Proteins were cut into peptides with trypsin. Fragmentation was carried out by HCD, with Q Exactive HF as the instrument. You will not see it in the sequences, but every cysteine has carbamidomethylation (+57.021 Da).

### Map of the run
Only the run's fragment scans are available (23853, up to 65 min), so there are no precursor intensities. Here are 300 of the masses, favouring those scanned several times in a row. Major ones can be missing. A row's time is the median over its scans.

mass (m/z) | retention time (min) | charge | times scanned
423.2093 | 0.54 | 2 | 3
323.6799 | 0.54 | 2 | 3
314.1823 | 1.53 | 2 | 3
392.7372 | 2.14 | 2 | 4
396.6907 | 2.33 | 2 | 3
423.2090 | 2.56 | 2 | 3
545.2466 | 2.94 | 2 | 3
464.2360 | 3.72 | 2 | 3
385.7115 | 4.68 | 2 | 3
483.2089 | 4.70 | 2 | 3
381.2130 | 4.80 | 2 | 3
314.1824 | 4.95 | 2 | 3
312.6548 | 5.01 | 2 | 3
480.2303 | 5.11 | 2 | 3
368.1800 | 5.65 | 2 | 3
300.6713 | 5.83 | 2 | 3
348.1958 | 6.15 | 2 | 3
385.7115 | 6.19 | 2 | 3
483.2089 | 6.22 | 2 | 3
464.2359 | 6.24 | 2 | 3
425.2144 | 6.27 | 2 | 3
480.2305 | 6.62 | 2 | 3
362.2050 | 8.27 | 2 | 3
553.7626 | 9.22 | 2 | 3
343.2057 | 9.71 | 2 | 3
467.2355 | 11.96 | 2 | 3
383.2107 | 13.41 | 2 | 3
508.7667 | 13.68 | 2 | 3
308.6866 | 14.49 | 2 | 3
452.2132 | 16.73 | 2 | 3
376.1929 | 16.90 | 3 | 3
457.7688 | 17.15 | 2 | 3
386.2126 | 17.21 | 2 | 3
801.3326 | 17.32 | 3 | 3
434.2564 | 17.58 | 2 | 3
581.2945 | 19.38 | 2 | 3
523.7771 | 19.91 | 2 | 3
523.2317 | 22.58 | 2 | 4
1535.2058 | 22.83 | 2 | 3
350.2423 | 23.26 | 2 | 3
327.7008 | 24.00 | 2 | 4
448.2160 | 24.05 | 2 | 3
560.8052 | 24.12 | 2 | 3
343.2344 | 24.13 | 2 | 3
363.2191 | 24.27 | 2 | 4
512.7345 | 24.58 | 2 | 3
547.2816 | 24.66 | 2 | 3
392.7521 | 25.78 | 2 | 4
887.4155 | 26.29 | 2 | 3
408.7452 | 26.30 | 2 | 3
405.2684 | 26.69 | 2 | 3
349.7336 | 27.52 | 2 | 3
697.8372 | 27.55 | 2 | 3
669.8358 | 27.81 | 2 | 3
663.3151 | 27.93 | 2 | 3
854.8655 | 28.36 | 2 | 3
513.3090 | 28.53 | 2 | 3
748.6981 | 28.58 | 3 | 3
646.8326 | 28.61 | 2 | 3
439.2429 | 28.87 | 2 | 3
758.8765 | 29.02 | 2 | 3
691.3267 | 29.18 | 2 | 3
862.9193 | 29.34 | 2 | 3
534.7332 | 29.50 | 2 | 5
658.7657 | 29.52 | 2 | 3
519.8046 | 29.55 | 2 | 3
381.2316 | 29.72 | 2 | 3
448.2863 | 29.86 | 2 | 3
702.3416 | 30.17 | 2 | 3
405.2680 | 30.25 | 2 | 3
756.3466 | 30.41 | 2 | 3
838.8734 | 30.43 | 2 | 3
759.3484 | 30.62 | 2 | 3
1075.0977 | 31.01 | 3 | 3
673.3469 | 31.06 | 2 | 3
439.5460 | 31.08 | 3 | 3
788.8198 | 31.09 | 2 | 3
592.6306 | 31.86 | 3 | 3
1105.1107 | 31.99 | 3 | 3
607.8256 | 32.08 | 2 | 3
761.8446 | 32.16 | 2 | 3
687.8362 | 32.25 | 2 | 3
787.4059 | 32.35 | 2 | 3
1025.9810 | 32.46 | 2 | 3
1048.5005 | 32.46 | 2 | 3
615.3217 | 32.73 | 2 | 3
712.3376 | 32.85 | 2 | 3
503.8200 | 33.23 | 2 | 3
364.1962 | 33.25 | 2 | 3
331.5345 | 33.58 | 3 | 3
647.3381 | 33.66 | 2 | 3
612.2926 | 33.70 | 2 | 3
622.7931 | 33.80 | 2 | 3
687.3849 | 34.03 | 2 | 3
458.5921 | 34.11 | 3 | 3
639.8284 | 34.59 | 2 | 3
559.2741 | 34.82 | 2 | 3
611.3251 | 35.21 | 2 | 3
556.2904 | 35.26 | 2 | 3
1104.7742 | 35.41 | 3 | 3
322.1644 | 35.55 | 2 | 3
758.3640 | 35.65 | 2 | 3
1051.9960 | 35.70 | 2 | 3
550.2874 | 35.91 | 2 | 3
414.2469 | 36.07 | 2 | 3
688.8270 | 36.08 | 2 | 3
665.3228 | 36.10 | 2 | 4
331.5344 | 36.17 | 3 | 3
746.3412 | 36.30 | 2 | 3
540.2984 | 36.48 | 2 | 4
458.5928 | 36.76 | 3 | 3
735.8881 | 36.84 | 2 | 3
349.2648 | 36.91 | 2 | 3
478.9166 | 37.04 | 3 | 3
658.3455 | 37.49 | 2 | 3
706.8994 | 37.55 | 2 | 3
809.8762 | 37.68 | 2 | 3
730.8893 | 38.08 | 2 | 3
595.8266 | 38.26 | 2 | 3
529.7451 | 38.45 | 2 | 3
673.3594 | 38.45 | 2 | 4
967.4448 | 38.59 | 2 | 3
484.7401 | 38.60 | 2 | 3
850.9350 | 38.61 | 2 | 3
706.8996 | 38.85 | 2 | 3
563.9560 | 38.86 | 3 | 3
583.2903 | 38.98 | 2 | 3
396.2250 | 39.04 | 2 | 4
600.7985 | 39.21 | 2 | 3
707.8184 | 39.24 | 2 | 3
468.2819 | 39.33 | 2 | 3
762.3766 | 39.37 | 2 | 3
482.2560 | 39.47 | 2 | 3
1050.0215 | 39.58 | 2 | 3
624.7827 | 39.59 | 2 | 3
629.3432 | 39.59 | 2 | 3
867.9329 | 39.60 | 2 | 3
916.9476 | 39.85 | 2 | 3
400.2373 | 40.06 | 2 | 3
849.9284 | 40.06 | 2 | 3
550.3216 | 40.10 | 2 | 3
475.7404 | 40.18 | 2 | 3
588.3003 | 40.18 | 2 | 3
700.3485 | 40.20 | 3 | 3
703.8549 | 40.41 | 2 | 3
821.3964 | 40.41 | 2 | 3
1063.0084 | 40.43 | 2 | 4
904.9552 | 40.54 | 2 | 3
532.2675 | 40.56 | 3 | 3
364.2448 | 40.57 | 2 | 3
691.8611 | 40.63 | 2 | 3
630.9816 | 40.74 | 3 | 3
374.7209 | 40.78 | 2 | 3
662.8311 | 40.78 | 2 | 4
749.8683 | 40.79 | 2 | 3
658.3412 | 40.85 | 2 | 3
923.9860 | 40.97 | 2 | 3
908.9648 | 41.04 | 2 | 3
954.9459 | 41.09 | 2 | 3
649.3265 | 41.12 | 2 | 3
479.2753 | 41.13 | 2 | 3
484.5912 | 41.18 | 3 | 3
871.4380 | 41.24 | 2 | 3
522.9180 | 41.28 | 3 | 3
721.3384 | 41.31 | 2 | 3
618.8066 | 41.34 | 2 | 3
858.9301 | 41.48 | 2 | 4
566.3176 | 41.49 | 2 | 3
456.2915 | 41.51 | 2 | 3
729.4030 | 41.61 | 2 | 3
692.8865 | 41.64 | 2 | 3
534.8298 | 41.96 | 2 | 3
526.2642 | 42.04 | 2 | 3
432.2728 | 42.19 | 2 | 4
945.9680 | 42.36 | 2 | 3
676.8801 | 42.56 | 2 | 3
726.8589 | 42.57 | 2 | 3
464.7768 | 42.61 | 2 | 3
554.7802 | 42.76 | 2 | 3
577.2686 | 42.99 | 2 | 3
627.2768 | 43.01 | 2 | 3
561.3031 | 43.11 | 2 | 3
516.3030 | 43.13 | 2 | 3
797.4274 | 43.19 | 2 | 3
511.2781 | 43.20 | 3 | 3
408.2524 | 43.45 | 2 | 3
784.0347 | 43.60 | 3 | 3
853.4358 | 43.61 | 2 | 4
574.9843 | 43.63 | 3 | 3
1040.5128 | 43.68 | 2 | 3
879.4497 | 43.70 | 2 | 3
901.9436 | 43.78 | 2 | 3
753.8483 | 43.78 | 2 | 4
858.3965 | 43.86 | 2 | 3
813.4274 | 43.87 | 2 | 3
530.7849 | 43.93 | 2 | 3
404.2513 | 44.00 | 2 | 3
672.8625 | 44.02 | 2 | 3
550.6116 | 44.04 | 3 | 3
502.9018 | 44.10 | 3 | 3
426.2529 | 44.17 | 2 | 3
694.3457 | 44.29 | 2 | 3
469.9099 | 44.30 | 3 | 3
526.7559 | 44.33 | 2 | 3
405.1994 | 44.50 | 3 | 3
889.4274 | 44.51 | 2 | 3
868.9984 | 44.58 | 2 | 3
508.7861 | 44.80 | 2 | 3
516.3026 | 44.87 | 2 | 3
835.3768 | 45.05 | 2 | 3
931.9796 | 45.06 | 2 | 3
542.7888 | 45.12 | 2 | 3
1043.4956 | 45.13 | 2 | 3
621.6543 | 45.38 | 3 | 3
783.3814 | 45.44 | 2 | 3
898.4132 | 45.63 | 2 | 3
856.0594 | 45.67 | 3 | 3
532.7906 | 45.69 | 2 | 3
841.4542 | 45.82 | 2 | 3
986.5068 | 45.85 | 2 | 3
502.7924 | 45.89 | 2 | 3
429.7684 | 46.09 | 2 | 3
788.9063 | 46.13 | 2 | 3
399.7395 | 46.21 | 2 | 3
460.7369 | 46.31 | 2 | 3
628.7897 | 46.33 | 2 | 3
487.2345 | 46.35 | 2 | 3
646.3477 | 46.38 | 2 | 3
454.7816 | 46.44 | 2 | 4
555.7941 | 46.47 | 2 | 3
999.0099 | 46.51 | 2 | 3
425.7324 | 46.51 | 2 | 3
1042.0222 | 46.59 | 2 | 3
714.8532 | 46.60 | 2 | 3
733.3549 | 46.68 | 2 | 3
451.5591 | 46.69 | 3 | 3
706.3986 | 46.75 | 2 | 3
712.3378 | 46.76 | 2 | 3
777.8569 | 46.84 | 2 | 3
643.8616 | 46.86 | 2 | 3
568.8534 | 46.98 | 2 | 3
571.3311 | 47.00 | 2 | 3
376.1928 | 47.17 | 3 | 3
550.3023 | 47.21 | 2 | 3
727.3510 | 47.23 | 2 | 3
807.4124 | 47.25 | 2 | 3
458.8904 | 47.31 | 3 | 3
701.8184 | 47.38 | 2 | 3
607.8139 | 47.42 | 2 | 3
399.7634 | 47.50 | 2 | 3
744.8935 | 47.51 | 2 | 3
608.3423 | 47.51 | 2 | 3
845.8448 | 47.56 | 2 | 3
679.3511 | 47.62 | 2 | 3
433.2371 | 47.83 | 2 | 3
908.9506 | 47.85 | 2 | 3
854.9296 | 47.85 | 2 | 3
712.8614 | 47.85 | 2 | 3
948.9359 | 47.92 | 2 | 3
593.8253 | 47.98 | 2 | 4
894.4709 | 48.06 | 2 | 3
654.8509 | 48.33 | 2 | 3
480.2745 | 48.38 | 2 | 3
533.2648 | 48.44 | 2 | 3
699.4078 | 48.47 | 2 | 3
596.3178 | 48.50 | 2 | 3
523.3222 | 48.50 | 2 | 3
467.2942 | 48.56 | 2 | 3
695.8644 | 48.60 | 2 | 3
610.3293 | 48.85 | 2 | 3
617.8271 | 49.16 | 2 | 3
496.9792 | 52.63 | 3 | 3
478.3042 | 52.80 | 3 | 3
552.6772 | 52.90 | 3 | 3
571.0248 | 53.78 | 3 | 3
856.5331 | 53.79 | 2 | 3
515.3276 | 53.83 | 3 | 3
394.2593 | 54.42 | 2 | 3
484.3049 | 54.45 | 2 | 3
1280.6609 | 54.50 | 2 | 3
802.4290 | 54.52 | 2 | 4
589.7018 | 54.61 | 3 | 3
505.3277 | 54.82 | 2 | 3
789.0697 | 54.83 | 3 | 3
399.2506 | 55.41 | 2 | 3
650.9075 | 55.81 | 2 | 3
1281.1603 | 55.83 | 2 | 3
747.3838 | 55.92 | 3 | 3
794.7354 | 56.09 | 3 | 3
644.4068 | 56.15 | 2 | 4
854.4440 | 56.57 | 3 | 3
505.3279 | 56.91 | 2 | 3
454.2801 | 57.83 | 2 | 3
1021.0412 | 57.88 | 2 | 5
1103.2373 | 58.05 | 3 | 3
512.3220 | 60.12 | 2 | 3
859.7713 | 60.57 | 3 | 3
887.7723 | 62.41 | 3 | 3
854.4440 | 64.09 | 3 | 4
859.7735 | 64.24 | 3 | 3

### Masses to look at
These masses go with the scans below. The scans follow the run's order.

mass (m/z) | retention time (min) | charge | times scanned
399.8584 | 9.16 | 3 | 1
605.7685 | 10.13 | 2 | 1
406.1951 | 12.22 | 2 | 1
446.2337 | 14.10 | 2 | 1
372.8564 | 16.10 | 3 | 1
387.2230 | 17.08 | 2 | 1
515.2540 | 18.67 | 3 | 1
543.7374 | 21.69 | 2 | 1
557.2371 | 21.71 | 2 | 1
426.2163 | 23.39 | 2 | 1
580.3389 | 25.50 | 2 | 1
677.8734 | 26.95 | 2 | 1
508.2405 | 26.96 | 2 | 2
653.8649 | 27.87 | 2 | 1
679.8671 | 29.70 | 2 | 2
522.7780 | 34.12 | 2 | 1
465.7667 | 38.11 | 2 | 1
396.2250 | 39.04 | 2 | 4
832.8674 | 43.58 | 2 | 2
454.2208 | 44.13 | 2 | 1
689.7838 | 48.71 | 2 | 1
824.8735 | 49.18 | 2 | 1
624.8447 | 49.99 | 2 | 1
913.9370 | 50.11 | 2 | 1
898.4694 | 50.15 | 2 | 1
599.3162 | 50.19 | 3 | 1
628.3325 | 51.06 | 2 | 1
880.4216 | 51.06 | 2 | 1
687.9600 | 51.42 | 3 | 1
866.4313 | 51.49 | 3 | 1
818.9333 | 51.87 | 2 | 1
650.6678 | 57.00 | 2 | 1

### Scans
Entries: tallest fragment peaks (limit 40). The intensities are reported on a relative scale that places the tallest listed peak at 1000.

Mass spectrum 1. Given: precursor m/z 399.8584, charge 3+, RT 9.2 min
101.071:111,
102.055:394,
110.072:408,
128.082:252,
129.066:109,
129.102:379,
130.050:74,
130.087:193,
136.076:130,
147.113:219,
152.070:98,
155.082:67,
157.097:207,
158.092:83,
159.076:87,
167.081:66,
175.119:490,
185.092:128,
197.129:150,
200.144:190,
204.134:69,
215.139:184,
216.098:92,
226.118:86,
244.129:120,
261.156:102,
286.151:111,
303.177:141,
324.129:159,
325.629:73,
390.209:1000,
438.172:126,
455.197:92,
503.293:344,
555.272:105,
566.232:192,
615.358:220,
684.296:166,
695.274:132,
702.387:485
Labelled peaks:
mz,ion
175.119,y1 +R
303.177,y2 +Q
390.209,y3 +S
503.293,y4 +L
324.129,b3 +DAH
438.172,b4 +N
566.232,b5 +Q
695.274,b6 +E
158.092,y1-NH3
286.151,y2-NH3
159.076,a2
216.098,int. SQ
101.071,Q immonium
102.055,E immonium
110.072,H immonium
What it could be: {"DAHNQELSQR": 0.99}

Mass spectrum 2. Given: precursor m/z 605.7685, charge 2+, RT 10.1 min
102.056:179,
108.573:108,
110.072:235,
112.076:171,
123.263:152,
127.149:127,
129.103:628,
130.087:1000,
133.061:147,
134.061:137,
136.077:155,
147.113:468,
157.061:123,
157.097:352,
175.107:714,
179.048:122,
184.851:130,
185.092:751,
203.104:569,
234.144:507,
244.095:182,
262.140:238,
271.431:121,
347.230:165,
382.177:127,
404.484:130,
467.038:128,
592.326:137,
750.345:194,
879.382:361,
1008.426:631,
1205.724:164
Labelled peaks:
mz,ion
147.113,y1 +K
234.144,y2 +S
347.230,y3 +I
750.345,y6 +CNE
879.382,y7 +E
1008.426,y8 +E
203.104,b2 +TT
129.103,y1-H2O
130.087,y1-NH3
185.092,b2-H2O
175.107,a2
244.095,int. NE
102.056,E immonium
What it could be: {"TTEECNEISK": 0.99}

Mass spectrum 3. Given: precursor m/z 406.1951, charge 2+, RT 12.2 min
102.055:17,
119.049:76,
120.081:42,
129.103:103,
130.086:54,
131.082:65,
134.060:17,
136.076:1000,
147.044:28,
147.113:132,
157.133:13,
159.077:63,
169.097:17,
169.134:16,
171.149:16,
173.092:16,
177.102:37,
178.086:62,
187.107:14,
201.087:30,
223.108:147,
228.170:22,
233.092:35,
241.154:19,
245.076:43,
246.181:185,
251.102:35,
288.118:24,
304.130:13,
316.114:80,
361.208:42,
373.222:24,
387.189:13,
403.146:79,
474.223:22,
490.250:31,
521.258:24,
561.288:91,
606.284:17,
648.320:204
Labelled peaks:
mz,ion
147.113,y1 +K
246.181,y2 +V
361.208,y3 +D
490.250,y4 +E
561.288,y5 +A
648.320,y6 +S
251.102,b2 +YS
129.103,y1-H2O
130.086,y1-NH3
228.170,y2-H2O
233.092,b2-H2O
304.130,b3-H2O
223.108,a2
131.082,int. SA-CO
159.077,int. SA
173.092,int. AE-CO
201.087,int. AE
245.076,int. ED
288.118,int. SAE
316.114,int. AED
403.146,int. SAED
102.055,E immonium
136.076,Y immonium
What it could be: {"YSAEDVK": 0.98}

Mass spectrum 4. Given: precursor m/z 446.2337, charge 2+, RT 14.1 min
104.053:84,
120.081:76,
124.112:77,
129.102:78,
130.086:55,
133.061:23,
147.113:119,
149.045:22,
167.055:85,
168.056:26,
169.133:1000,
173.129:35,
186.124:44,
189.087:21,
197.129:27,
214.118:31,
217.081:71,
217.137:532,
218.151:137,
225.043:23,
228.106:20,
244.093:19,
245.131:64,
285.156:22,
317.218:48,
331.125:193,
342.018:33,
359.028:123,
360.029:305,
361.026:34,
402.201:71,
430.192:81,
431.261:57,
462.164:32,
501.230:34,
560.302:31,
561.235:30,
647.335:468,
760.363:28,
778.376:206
Labelled peaks:
mz,ion
147.113,y1 +K
218.151,y2 +A
317.218,y3 +V
431.261,y4 +N
560.302,y5 +E
647.335,y6 +S
778.376,y7 +M
245.131,b2 +LM
129.102,y1-H2O
130.086,y1-NH3
760.363,y7-H2O
217.137,a2
186.124,int. NV-CO
189.087,int. SE-CO
214.118,int. NV
217.081,int. SE
244.093,int. EN
285.156,int. NVA
331.125,int. SEN
430.192,int. SENV
462.164,int. MSEN
104.053,M immonium
What it could be: {"LMSENVAK": 0.99}

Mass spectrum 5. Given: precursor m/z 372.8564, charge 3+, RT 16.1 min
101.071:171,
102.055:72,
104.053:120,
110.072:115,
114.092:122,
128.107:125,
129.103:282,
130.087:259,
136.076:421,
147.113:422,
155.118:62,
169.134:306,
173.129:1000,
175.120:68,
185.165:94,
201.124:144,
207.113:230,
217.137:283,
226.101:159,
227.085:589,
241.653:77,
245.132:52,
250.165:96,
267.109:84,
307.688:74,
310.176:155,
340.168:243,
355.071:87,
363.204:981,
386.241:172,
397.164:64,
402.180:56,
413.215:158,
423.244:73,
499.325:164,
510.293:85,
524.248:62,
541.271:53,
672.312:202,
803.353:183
Labelled peaks:
mz,ion
147.113,y1 +K
413.215,y3 +HE
207.113,y3++
541.271,y4 +Q
672.312,y5 +M
803.353,y6 +M
402.180,y6++
201.124,b2 +TV
129.103,y1-H2O
130.087,y1-NH3
524.248,y4-NH3
173.129,a2
397.164,int. MQH
101.071,Q immonium
102.055,E immonium
104.053,M immonium
110.072,H immonium
What it could be: {"TVIMMQHEK": 0.99}

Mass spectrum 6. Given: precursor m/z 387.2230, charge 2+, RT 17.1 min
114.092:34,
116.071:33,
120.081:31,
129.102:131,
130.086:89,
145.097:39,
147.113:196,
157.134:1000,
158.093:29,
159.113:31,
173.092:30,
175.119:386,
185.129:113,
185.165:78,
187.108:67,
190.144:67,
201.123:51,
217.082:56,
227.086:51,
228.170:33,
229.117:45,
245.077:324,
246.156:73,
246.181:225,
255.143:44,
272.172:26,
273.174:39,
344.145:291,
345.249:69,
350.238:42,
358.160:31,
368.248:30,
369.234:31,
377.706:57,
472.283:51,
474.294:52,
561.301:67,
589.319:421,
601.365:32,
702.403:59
Labelled peaks:
mz,ion
147.113,y1 +K
246.181,y2 +V
345.249,y3 +V
474.294,y4 +E
589.319,y5 +D
702.403,y6 +I
185.129,b2 +AI
129.102,y1-H2O
130.086,y1-NH3
228.170,y2-H2O
157.134,a2
201.123,int. ID-CO
217.082,int. DE-CO
229.117,int. ID
245.077,int. DE
344.145,int. DEV
358.160,int. IDE
What it could be: {"AIDEVVK": 0.99}

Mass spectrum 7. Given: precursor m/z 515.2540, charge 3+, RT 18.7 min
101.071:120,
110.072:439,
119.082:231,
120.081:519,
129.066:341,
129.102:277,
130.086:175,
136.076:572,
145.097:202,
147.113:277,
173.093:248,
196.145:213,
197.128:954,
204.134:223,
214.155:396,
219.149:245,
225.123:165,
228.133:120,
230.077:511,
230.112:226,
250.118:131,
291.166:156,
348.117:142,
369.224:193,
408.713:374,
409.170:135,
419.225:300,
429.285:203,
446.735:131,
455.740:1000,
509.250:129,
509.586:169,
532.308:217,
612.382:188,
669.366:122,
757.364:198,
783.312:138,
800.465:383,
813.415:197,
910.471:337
Labelled peaks:
mz,ion
147.113,y1 +K
204.134,y2 +G
291.166,y3 +S
419.225,y5 +GA
532.308,y6 +I
669.366,y7 +H
813.415,y9 +GS
910.471,y10 +P
455.740,y10++
129.102,y1-H2O
130.086,y1-NH3
173.093,y4-NH3++
446.735,y10-H2O++
225.123,b2-NH3
101.071,a1
214.155,a2
509.250,p-H2O+++
129.066,int. GA
230.077,int. DN
110.072,H immonium
136.076,Y immonium
509.586,p-H2O+++ 13C
What it could be: {"QIDNYPGSHIGASGK": 0.99}

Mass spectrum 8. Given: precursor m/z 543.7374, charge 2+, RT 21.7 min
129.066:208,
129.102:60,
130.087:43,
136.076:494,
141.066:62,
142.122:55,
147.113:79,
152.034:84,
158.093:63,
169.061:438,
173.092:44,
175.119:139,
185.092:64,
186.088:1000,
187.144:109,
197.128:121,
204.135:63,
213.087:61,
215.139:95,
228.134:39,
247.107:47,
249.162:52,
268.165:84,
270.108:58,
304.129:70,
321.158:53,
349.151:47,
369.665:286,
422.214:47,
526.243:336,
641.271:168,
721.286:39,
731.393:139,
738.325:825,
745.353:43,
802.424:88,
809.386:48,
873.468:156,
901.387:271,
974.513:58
Labelled peaks:
mz,ion
175.119,y1 +R
526.243,y4 +GMY
641.271,y5 +D
738.325,y6 +P
369.665,y6++
901.387,y7 +Y
186.088,b2 +GQ
349.151,b3 +Y
169.061,b2-NH3
158.093,a2
321.158,a3
185.092,int. PD-CO
213.087,int. PD
270.108,int. PDG
136.076,Y immonium
What it could be: {"GQYPDGMYR": 0.99}

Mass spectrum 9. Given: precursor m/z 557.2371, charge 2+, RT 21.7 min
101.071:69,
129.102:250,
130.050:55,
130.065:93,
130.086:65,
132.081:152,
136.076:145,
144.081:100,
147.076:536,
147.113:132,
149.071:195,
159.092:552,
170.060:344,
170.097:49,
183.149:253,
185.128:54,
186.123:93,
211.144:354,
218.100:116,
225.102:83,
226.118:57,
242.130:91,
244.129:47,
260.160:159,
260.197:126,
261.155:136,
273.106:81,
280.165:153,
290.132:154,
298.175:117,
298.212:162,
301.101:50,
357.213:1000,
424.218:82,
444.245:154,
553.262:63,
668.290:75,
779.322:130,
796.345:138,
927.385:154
Labelled peaks:
mz,ion
147.113,y1 +K
261.155,y2 +N
424.218,y3 +Y
553.262,y4 +E
668.290,y5 +D
796.345,y6 +Q
927.385,y7 +M
129.102,y1-H2O
130.086,y1-NH3
244.129,y2-NH3
779.322,y6-NH3
290.132,a2
101.071,Q immonium
136.076,Y immonium
159.092,W immonium
What it could be: {"WMQDEYNK": 0.99}

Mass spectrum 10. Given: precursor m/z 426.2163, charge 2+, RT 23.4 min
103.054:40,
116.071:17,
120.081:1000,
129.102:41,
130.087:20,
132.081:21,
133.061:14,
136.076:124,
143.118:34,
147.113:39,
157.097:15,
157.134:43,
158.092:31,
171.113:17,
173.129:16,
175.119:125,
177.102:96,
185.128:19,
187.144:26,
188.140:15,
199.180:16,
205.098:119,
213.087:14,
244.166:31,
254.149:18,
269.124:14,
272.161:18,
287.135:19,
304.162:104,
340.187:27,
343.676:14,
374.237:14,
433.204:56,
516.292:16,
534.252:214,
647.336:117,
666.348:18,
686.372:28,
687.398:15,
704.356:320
Labelled peaks:
mz,ion
175.119,y1 +R
304.162,y2 +E
433.204,y3 +E
534.252,y4 +T
647.336,y5 +L
704.356,y6 +G
205.098,b2 +FG
158.092,y1-NH3
287.135,y2-NH3
343.676,y6-H2O++
177.102,a2
143.118,int. GL-CO
171.113,int. GL
254.149,int. GLT-H2O
272.161,int. GLT
120.081,F immonium
What it could be: {"FGLTEER": 0.99}

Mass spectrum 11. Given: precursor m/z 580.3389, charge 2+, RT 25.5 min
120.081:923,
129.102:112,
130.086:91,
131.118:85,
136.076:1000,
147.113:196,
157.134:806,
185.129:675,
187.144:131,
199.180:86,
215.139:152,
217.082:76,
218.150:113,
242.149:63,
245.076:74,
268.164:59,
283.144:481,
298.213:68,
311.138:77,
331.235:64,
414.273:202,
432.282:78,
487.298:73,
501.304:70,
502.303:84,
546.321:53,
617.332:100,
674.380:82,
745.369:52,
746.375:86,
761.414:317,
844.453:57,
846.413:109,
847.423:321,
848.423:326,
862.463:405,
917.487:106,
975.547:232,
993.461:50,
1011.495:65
Labelled peaks:
mz,ion
147.113,y1 +K
218.150,y2 +A
331.235,y3 +I
432.282,y4 +T
674.380,y7 +NGA
761.414,y8 +S
862.463,y9 +T
975.547,y10 +L
185.129,b2 +AL
298.213,b3 +L
129.102,y1-H2O
130.086,y1-NH3
414.273,y4-H2O
844.453,y9-H2O
157.134,a2
187.144,int. LT-CO
215.139,int. LT
What it could be: {"ALLTSNGATIAK": 0.99}

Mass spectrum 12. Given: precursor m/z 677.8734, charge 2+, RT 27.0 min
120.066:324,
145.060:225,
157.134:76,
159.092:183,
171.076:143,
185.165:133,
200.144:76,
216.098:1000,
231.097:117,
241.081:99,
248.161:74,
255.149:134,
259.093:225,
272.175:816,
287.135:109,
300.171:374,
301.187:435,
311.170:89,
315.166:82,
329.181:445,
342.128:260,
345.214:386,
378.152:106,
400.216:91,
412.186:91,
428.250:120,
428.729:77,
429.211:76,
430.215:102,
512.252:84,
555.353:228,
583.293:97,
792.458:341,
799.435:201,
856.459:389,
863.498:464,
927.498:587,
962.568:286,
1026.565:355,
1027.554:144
Labelled peaks:
mz,ion
248.161,y2 +TK
345.214,y3 +P
555.353,y5 +PL
799.435,y7 +PM[Oxidation]
856.459,y8 +G
428.729,y8++
927.498,y9 +A
1026.565,y10 +V
145.060,b2 +SG
216.098,b3 +A
329.181,b4 +I
428.250,b5 +V
792.458,y8-CH4SO
863.498,y9-CH4SO
962.568,y10-CH4SO
311.170,b4-H2O
301.187,a4
What it could be: {"SGAIVAGPM[Oxidation]PLPTK": 0.99}

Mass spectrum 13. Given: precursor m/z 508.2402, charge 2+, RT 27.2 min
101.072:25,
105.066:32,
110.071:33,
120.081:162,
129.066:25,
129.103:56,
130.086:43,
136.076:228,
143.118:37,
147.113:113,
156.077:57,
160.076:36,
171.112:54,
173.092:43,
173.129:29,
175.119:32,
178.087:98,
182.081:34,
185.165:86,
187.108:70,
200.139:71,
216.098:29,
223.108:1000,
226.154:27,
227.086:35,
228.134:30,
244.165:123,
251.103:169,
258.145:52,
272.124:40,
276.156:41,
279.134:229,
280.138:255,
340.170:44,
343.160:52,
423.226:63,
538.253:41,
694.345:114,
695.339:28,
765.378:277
Labelled peaks:
mz,ion
147.113,y1 +K
276.156,y2 +E
423.226,y3 +F
538.253,y4 +D
694.345,y6 +GV
765.378,y7 +A
251.103,b2 +SY
129.103,y1-H2O
130.086,y1-NH3
258.145,y2-H2O
223.108,a2
101.072,int. AG-CO
129.066,int. AG
228.134,int. AGV
272.124,int. GVD
343.160,int. AGVD
120.081,F immonium
136.076,Y immonium
What it could be: {"SYAGVDFEK": 0.99}

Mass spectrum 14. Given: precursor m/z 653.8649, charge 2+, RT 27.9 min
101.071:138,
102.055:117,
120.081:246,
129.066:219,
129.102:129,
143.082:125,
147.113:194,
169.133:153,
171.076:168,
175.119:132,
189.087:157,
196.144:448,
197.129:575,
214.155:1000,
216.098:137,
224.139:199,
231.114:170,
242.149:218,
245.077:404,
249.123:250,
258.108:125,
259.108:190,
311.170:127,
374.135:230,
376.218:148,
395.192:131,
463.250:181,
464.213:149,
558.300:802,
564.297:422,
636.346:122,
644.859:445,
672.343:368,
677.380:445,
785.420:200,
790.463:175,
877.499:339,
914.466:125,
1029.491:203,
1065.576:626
Labelled peaks:
mz,ion
147.113,y1 +K
376.218,y3 +TQ
463.250,y4 +S
564.297,y5 +T
677.380,y6 +I
790.463,y7 +I
877.499,y8 +S
1065.576,y10 +ST
242.149,b2 +QI
129.102,y1-H2O
224.139,b2-H2O
311.170,b3-H2O
101.071,a1
214.155,a2
644.859,p-H2O++
171.076,int. ST-H2O
189.087,int. ST
What it could be: {"QISTSIITSTQK": 0.99}

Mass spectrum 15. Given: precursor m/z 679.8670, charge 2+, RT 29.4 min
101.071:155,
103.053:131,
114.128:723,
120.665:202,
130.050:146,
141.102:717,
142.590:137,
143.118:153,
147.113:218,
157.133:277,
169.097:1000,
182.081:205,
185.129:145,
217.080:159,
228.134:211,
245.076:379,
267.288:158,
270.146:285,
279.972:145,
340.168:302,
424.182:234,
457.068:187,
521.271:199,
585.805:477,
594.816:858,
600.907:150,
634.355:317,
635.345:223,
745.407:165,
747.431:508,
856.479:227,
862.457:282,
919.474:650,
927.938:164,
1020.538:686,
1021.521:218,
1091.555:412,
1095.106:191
Labelled peaks: -
What it could be: no peptide assigned

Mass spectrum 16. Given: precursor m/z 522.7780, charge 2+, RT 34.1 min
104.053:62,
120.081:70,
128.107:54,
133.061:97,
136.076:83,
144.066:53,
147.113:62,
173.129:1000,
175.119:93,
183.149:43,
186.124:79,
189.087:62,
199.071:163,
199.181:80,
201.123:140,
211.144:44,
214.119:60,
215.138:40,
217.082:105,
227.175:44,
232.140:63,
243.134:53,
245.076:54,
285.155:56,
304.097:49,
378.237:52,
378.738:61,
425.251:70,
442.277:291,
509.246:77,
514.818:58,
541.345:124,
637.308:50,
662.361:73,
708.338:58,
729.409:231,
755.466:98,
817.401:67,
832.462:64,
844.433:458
Labelled peaks:
mz,ion
175.119,y1 +R
232.140,y2 +G
442.277,y4 +PI
541.345,y5 +V
729.409,y7 +GM
844.433,y8 +D
201.123,b2 +SI
425.251,y4-NH3
173.129,a2
183.149,int. PI-CO
211.144,int. PI
304.097,int. DGM
104.053,M immonium
What it could be: {"SIDGMVPIGR": 0.99}

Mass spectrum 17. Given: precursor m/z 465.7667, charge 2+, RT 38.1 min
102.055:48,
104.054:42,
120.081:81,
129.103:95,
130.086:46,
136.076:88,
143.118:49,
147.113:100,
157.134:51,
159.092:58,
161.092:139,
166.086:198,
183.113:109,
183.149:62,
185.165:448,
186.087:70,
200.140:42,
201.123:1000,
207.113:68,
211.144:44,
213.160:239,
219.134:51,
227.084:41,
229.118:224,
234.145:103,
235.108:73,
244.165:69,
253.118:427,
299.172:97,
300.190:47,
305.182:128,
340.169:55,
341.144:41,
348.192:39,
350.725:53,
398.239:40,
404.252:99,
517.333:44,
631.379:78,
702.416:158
Labelled peaks:
mz,ion
147.113,y1 +K
234.145,y2 +S
305.182,y3 +A
404.252,y4 +V
517.333,y5 +I
631.379,y6 +N
702.416,y7 +A
229.118,b2 +DL
129.103,y1-H2O
130.086,y1-NH3
201.123,a2
185.165,int. IV-CO
186.087,int. AN
213.160,int. IV
299.172,int. LAN
398.239,int. ANIV
What it could be: {"DLANIVASK": 0.99}

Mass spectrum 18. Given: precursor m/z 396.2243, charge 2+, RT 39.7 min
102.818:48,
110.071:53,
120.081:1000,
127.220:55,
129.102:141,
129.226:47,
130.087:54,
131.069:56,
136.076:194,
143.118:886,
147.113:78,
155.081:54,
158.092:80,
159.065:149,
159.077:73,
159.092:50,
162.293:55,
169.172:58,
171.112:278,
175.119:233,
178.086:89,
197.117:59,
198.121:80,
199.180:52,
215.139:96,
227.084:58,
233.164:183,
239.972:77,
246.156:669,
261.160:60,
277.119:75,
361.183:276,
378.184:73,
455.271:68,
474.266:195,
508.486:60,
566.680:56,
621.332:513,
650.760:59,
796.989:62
Labelled peaks: -
What it could be: no confident match

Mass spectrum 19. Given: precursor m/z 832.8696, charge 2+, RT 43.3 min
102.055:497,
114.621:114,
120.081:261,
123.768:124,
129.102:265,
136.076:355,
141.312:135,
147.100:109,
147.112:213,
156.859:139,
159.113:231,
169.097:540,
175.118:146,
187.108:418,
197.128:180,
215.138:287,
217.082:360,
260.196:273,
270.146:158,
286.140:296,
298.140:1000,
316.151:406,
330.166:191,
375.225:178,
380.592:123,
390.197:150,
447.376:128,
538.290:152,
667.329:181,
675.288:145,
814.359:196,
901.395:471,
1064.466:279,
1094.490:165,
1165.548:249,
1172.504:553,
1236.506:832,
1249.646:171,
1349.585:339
Labelled peaks:
mz,ion
147.112,y1 +K
260.196,y2 +L
375.225,y3 +D
538.290,y4 +Y
667.329,y5 +E
814.359,y6 +M[Oxidation]
901.395,y7 +S
1064.466,y8 +Y
1236.506,y10 +GD
1349.585,y11 +L
675.288,y11++
187.108,b2 +VS
316.151,b3 +E
129.102,y1-H2O
1172.504,y10-CH4SO
169.097,b2-H2O
298.140,b3-H2O
159.113,a2
217.082,int. SE
286.140,int. LGD
330.166,int. SEL
102.055,E immonium
136.076,Y immonium
What it could be: {"VSELGDYSM[Oxidation]EYDLK": 0.99}

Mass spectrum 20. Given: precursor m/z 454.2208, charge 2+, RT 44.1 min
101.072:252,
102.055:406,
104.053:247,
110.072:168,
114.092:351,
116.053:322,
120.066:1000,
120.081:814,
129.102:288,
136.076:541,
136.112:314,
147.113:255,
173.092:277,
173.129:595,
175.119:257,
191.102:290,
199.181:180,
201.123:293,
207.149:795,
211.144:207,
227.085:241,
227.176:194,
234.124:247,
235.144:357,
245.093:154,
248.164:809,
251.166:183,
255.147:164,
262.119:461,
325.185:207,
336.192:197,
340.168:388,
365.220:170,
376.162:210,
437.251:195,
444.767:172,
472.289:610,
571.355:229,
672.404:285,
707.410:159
Labelled peaks:
mz,ion
120.066,y1 +T
191.102,y2 +A
262.119,b2 +NF
376.162,b3 +N
102.055,y1-H2O
173.092,y2-H2O
245.093,b2-NH3
234.124,a2
325.185,int. NPL
104.053,M immonium
120.081,F immonium
What it could be: {"NFNPLMAT": 0.95}

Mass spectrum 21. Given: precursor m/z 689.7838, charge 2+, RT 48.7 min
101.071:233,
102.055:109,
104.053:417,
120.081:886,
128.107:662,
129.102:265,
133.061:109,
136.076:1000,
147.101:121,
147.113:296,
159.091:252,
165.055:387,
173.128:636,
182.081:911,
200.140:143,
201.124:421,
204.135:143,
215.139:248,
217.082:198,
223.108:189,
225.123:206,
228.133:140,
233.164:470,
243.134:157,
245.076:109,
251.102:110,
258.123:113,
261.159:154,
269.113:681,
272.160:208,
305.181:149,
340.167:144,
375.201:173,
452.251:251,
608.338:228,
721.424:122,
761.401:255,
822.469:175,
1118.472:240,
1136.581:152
Labelled peaks:
mz,ion
182.081,y1 +Y
269.113,y2 +S
201.124,b2 +TV
272.160,b3 +A
251.102,y2-H2O
173.128,a2
102.055,E immonium
104.053,M immonium
136.076,Y immonium
159.091,W immonium
What it could be: {"TVAWYDNEMSY": 0.75, "none of these": 0.25}

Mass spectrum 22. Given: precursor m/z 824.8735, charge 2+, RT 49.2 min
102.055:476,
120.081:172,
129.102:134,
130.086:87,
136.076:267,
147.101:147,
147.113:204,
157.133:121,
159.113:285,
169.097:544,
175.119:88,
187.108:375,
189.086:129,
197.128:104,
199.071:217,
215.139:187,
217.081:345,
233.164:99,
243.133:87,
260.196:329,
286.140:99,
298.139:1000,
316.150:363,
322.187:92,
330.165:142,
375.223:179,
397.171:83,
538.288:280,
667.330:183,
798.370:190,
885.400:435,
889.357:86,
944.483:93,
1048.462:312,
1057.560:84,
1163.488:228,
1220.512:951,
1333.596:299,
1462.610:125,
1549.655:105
Compared with scan 19, this peptide measures about 15.99 Da lighter. Shared peaks include that scan's b2, b3, y1, y2, y3, y4 and y5. Shifted by that mass: that scan's y6 to 798.370, y7 to 885.400, y8 to 1048.462, y10 to 1220.512, y11 to 1333.596.
Labelled peaks:
mz,ion
147.113,y1 +K
260.196,y2 +L
375.223,y3 +D
538.288,y4 +Y
667.330,y5 +E
798.370,y6 +M
885.400,y7 +S
1048.462,y8 +Y
1163.488,y9 +D
1220.512,y10 +G
1333.596,y11 +L
187.108,b2 +VS
316.150,b3 +E
129.102,y1-H2O
130.086,y1-NH3
169.097,b2-H2O
298.139,b3-H2O
159.113,a2
189.086,int. SE-CO
199.071,int. SE-H2O
215.139,int. EL-CO
217.081,int. SE
243.133,int. EL
286.140,int. LGD
330.165,int. SEL
102.055,E immonium
136.076,Y immonium
What it could be: {"VSELGDYSMEYDLK": 0.99}

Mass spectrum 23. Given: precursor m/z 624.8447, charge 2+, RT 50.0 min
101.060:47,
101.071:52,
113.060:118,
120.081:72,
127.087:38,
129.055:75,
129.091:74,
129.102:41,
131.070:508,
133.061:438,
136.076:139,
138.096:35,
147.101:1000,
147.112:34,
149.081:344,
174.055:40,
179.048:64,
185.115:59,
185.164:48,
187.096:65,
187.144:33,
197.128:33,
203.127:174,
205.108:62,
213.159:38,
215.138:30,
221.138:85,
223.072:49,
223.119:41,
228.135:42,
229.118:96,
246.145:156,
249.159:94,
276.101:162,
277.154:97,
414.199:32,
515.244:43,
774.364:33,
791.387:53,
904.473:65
Labelled peaks:
mz,ion
133.061,y1 +N
246.145,y2 +L
277.154,b2 +IY
791.387,b7
904.473,b8 +L
228.135,y2-H2O
229.118,y2-NH3
774.364,b7-NH3
249.159,a2
414.199,int. ADNL
136.076,Y immonium
What it could be: {"IYLTADNLVLN": 0.99}

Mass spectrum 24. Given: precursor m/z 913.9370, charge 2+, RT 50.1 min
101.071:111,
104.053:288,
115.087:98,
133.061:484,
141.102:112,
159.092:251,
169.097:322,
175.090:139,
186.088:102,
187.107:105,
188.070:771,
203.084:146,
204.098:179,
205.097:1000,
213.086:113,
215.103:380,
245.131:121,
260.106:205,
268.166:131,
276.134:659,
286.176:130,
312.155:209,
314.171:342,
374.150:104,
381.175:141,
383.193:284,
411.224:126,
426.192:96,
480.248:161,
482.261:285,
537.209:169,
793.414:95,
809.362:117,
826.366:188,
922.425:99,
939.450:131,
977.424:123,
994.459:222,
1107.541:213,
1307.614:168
Labelled peaks:
mz,ion
205.097,y1 +W
276.134,y2 +A
215.103,b2 +VD
314.171,b3 +V
411.224,b4 +P
482.261,b5 +A
793.414,b8 +PDV
1307.614,b13
187.107,a2
286.176,a3
141.102,int. PA-CO
169.097,int. PA
175.090,int. MA-CO
186.088,int. GQ
203.084,int. MA
213.086,int. PD
245.131,int. IM
268.166,int. VPA
312.155,int. DVP
381.175,int. PAPD
383.193,int. DVPA
480.248,int. PAPDV
101.071,Q immonium
104.053,M immonium
159.092,W immonium
What it could be: {"VDVPAPDVNTNGQIMAW": 0.99}

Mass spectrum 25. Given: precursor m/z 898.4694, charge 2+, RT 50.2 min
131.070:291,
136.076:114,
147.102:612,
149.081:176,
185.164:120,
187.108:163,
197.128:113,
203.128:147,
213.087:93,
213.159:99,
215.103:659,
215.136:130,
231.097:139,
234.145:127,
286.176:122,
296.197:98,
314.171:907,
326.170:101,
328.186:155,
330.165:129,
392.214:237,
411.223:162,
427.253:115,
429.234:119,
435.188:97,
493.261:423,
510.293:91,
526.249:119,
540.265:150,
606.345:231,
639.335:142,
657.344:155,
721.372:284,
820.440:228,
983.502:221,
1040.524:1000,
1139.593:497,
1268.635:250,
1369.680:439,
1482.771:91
Labelled peaks:
mz,ion
234.145,y2 +SK
392.214,y4 +GT
493.261,y5 +T
606.345,y6 +I
721.372,y7 +D
820.440,y8 +V
983.502,y9 +Y
1040.524,y10 +G
1139.593,y11 +V
1268.635,y12 +E
1369.680,y13 +T
1482.771,y14 +L
215.103,b2 +VD
314.171,b3 +V
427.253,b4 +L
657.344,b6 +TE
510.293,b5-H2O
639.335,b6-H2O
187.108,a2
286.176,a3
185.164,int. VL-CO
213.087,int. TE-H2O
213.159,int. VL
231.097,int. TE
328.186,int. DVL
330.165,int. TEV
429.234,int. DVLT
435.188,int. GYVD
136.076,Y immonium
What it could be: {"VDVLTEVGYVDITGTSK": 0.99}

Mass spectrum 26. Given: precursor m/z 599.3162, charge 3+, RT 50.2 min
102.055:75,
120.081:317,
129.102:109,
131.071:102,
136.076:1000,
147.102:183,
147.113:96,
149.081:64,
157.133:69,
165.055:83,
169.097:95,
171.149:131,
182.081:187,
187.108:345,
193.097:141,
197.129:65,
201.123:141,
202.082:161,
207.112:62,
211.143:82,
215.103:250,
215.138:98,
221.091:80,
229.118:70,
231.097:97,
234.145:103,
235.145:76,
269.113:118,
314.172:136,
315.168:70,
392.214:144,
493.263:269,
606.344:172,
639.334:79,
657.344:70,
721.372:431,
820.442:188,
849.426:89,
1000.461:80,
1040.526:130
The same neutral mass as scan 25, at another charge and at about the same time. Shared peaks include that scan's b6, y2, y4, y5, y6, y7, y8 and y10.
Labelled peaks:
mz,ion
147.113,y1 +K
234.145,y2 +S
392.214,y4 +GT
493.263,y5 +T
606.344,y6 +I
721.372,y7 +D
820.442,y8 +V
1040.526,y10 +GY
215.103,b2 +VD
314.172,b3 +V
657.344,b6 +LTE
129.102,y1-H2O
639.334,b6-H2O
187.108,a2
193.097,int. GY-CO
197.129,int. LT-H2O
201.123,int. EV-CO
215.138,int. LT
221.091,int. GY
229.118,int. EV
231.097,int. TE
102.055,E immonium
136.076,Y immonium
What it could be: {"VDVLTEVGYVDITGTSK": 0.99}

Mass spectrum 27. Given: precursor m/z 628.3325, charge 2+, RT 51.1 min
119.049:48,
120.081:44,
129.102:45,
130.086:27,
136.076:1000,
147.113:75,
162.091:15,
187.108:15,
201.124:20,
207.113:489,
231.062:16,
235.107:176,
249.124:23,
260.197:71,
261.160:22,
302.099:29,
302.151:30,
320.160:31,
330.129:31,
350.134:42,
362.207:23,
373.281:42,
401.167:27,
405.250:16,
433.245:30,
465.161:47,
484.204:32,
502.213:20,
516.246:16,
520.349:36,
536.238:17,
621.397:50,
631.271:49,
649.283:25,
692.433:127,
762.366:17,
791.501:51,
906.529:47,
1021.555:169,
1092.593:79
Labelled peaks:
mz,ion
147.113,y1 +K
260.197,y2 +L
373.281,y3 +I
520.349,y4 +F
621.397,y5 +T
692.433,y6 +A
791.501,y7 +V
906.529,y8 +D
1021.555,y9 +D
1092.593,y10 +A
235.107,b2 +YA
350.134,b3 +D
465.161,b4 +D
129.102,y1-H2O
130.086,y1-NH3
207.113,a2
231.062,int. DD
249.124,int. TF
261.160,int. FI
302.099,int. ADD
302.151,int. ATF-H2O
320.160,int. ATF
330.129,int. DDV
362.207,int. TFI
401.167,int. ADDV
433.245,int. ATFI
120.081,F immonium
136.076,Y immonium
What it could be: {"YADDVATFILK": 0.99}

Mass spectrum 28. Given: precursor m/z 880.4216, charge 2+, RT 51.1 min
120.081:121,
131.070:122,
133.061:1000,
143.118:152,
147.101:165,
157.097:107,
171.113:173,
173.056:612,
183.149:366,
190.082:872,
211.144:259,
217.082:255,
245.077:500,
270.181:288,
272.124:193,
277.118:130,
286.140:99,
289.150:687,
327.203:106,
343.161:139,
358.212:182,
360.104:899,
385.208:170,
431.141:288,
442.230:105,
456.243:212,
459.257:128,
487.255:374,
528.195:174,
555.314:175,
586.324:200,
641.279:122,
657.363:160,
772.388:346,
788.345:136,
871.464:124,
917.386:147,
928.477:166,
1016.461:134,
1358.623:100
Labelled peaks:
mz,ion
133.061,y1 +N
190.082,y2 +G
289.150,y3 +V
459.257,y5 +GI
245.077,b2 +DE
360.104,b3 +D
431.141,b4 +A
528.195,b5 +P
641.279,b6 +I
788.345,b7 +F
917.386,b8 +E
1016.461,b9 +V
1358.623,b13
173.056,y2-NH3
272.124,y3-NH3
385.208,y4-NH3
442.230,y5-NH3
217.082,a2
143.118,int. VA-CO
157.097,int. VG
171.113,int. VA
183.149,int. PI-CO
211.144,int. PI
270.181,int. VGI
277.118,int. FE
286.140,int. VAD
327.203,int. GIVG
343.161,int. ADVG
358.212,int. PIF
487.255,int. PIFE
586.324,int. PIFEV
657.363,int. PIFEVA
120.081,F immonium
What it could be: {"DEDAPIFEVADVGIVGN": 0.99}

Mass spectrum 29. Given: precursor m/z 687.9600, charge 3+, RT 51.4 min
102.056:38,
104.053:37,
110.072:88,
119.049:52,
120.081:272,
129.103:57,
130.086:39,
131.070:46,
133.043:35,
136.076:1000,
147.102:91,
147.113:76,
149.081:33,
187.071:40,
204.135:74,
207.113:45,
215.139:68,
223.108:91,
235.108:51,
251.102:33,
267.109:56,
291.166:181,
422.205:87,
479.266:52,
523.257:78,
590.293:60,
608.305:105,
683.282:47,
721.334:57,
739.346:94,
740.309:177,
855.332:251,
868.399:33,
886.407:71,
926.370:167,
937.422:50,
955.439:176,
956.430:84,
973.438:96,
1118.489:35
Labelled peaks:
mz,ion
147.113,y1 +K
204.135,y2 +G
291.166,y3 +S
422.205,y4 +M
523.257,y5 +T
683.282,y6 +C
740.309,y7 +G
855.332,y8 +D
926.370,y9 +A
479.266,b4
608.305,b5 +E
739.346,b6 +M
886.407,b7 +F
973.438,b8 +S
129.103,y1-H2O
130.086,y1-NH3
590.293,b5-H2O
721.334,b6-H2O
868.399,b7-H2O
955.439,b8-H2O
1118.489,b9-H2O
102.056,a1
215.139,a2
187.071,int. AD
207.113,int. FS-CO
223.108,int. SY-CO
235.108,int. FS
251.102,int. SY
267.109,int. HE
104.053,M immonium
110.072,H immonium
120.081,F immonium
133.043,C(cam) immonium
136.076,Y immonium
What it could be: {"EIVHEMFSYADGCTMSGK": 0.99}

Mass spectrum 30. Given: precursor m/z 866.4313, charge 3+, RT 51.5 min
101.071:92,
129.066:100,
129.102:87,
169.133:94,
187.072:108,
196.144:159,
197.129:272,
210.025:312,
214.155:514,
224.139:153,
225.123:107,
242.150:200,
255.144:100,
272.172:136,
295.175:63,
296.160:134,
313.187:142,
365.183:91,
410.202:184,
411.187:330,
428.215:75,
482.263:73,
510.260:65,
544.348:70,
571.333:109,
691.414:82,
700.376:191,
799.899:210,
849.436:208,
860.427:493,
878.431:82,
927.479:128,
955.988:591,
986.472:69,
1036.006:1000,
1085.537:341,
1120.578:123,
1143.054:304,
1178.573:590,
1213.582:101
Labelled peaks:
mz,ion
272.172,y2 +PR
571.333,y4 +WI
700.376,y5 +E
1213.582,y10
799.899,y14++
849.436,y15++ +V
927.479,y17++ +GV
955.988,y18++ +G
1036.006,y19++ +C
1085.537,y20++ +V
1143.054,y21++ +D
1178.573,y22++ +A
242.150,b2 +QL
313.187,b3 +A
428.215,b4 +D
255.144,y2-NH3
224.139,b2-H2O
225.123,b2-NH3
295.175,b3-H2O
296.160,b3-NH3
410.202,b4-H2O
411.187,b4-NH3
510.260,b5-NH3
101.071,a1
214.155,a2
860.427,p-H2O+++
129.066,int. GA
187.072,int. AD
What it could be: {"QLADVCGGVVGATRPATEDEWIPR": 0.99}

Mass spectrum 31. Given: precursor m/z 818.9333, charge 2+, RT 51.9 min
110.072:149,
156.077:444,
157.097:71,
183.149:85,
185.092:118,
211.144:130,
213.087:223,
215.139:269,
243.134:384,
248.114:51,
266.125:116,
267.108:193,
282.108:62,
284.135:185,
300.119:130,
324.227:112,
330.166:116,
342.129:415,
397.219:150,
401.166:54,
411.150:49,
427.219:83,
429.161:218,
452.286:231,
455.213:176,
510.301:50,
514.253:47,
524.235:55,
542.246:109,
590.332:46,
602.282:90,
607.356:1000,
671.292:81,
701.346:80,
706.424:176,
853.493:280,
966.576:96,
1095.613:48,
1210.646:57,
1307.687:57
Labelled peaks:
mz,ion
156.077,y1 +H
284.135,y2 +Q
397.219,y3 +L
510.301,y4 +L
607.356,y5 +P
706.424,y6 +V
853.493,y7 +F
966.576,y8 +I
1095.613,y9 +E
1210.646,y10 +D
243.134,b2 +LE
330.166,b3 +S
427.219,b4 +P
542.246,b5 +D
671.292,b6 +E
266.125,y2-H2O
267.108,y2-NH3
590.332,y5-NH3
524.235,b5-H2O
215.139,a2
514.253,a5
157.097,int. SP-CO
183.149,int. PL-CO
185.092,int. SP
211.144,int. PL
213.087,int. PD
282.108,int. SPD-H2O
300.119,int. SPD
324.227,int. PLL
342.129,int. PDE
429.161,int. ESPD
452.286,int. PLLQ
455.213,int. PDEI
602.282,int. PDEIF
701.346,int. PDEIFV
110.072,H immonium
What it could be: {"LESPDEIFVPLLQH": 0.99}

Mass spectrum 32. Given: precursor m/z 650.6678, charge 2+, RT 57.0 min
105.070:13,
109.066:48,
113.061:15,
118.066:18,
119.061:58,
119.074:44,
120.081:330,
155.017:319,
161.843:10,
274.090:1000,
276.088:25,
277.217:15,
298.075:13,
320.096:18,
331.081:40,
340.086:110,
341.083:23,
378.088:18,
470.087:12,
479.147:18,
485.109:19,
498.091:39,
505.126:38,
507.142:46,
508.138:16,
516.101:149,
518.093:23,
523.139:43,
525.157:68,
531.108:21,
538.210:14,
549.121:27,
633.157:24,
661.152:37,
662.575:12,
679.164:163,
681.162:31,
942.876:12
Labelled peaks: -
What it could be: no reliable match

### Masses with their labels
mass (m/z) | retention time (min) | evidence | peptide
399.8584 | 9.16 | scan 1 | DAHNQELSQR
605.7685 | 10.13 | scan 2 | TTEECNEISK
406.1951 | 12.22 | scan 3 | YSAEDVK
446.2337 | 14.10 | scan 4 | LMSENVAK
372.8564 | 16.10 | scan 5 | TVIMMQHEK
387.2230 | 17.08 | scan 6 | AIDEVVK
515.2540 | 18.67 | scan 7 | QIDNYPGSHIGASGK
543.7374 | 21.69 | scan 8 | GQYPDGMYR
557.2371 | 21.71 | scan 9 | WMQDEYNK
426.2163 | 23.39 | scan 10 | FGLTEER
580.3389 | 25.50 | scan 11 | ALLTSNGATIAK
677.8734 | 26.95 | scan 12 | SGAIVAGPM[Oxidation]PLPTK
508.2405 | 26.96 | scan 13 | SYAGVDFEK
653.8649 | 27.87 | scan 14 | QISTSIITSTQK
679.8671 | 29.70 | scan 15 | unknown
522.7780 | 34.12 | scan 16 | SIDGMVPIGR
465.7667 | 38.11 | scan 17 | DLANIVASK
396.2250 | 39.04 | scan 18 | unknown
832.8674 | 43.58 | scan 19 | VSELGDYSM[Oxidation]EYDLK
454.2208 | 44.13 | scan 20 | NFNPLMAT
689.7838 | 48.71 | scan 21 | TVAWYDNEMSY (uncertain)
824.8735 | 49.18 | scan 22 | VSELGDYSMEYDLK
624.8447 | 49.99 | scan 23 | IYLTADNLVLN
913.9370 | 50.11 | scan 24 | VDVPAPDVNTNGQIMAW
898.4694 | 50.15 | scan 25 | VDVLTEVGYVDITGTSK
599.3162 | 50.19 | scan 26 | VDVLTEVGYVDITGTSK
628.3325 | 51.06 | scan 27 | YADDVATFILK
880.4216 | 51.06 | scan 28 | DEDAPIFEVADVGIVGN
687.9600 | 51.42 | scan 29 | EIVHEMFSYADGCTMSGK
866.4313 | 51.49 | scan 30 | QLADVCGGVVGATRPATEDEWIPR
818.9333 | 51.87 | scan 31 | LESPDEIFVPLLQH
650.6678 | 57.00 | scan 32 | unknown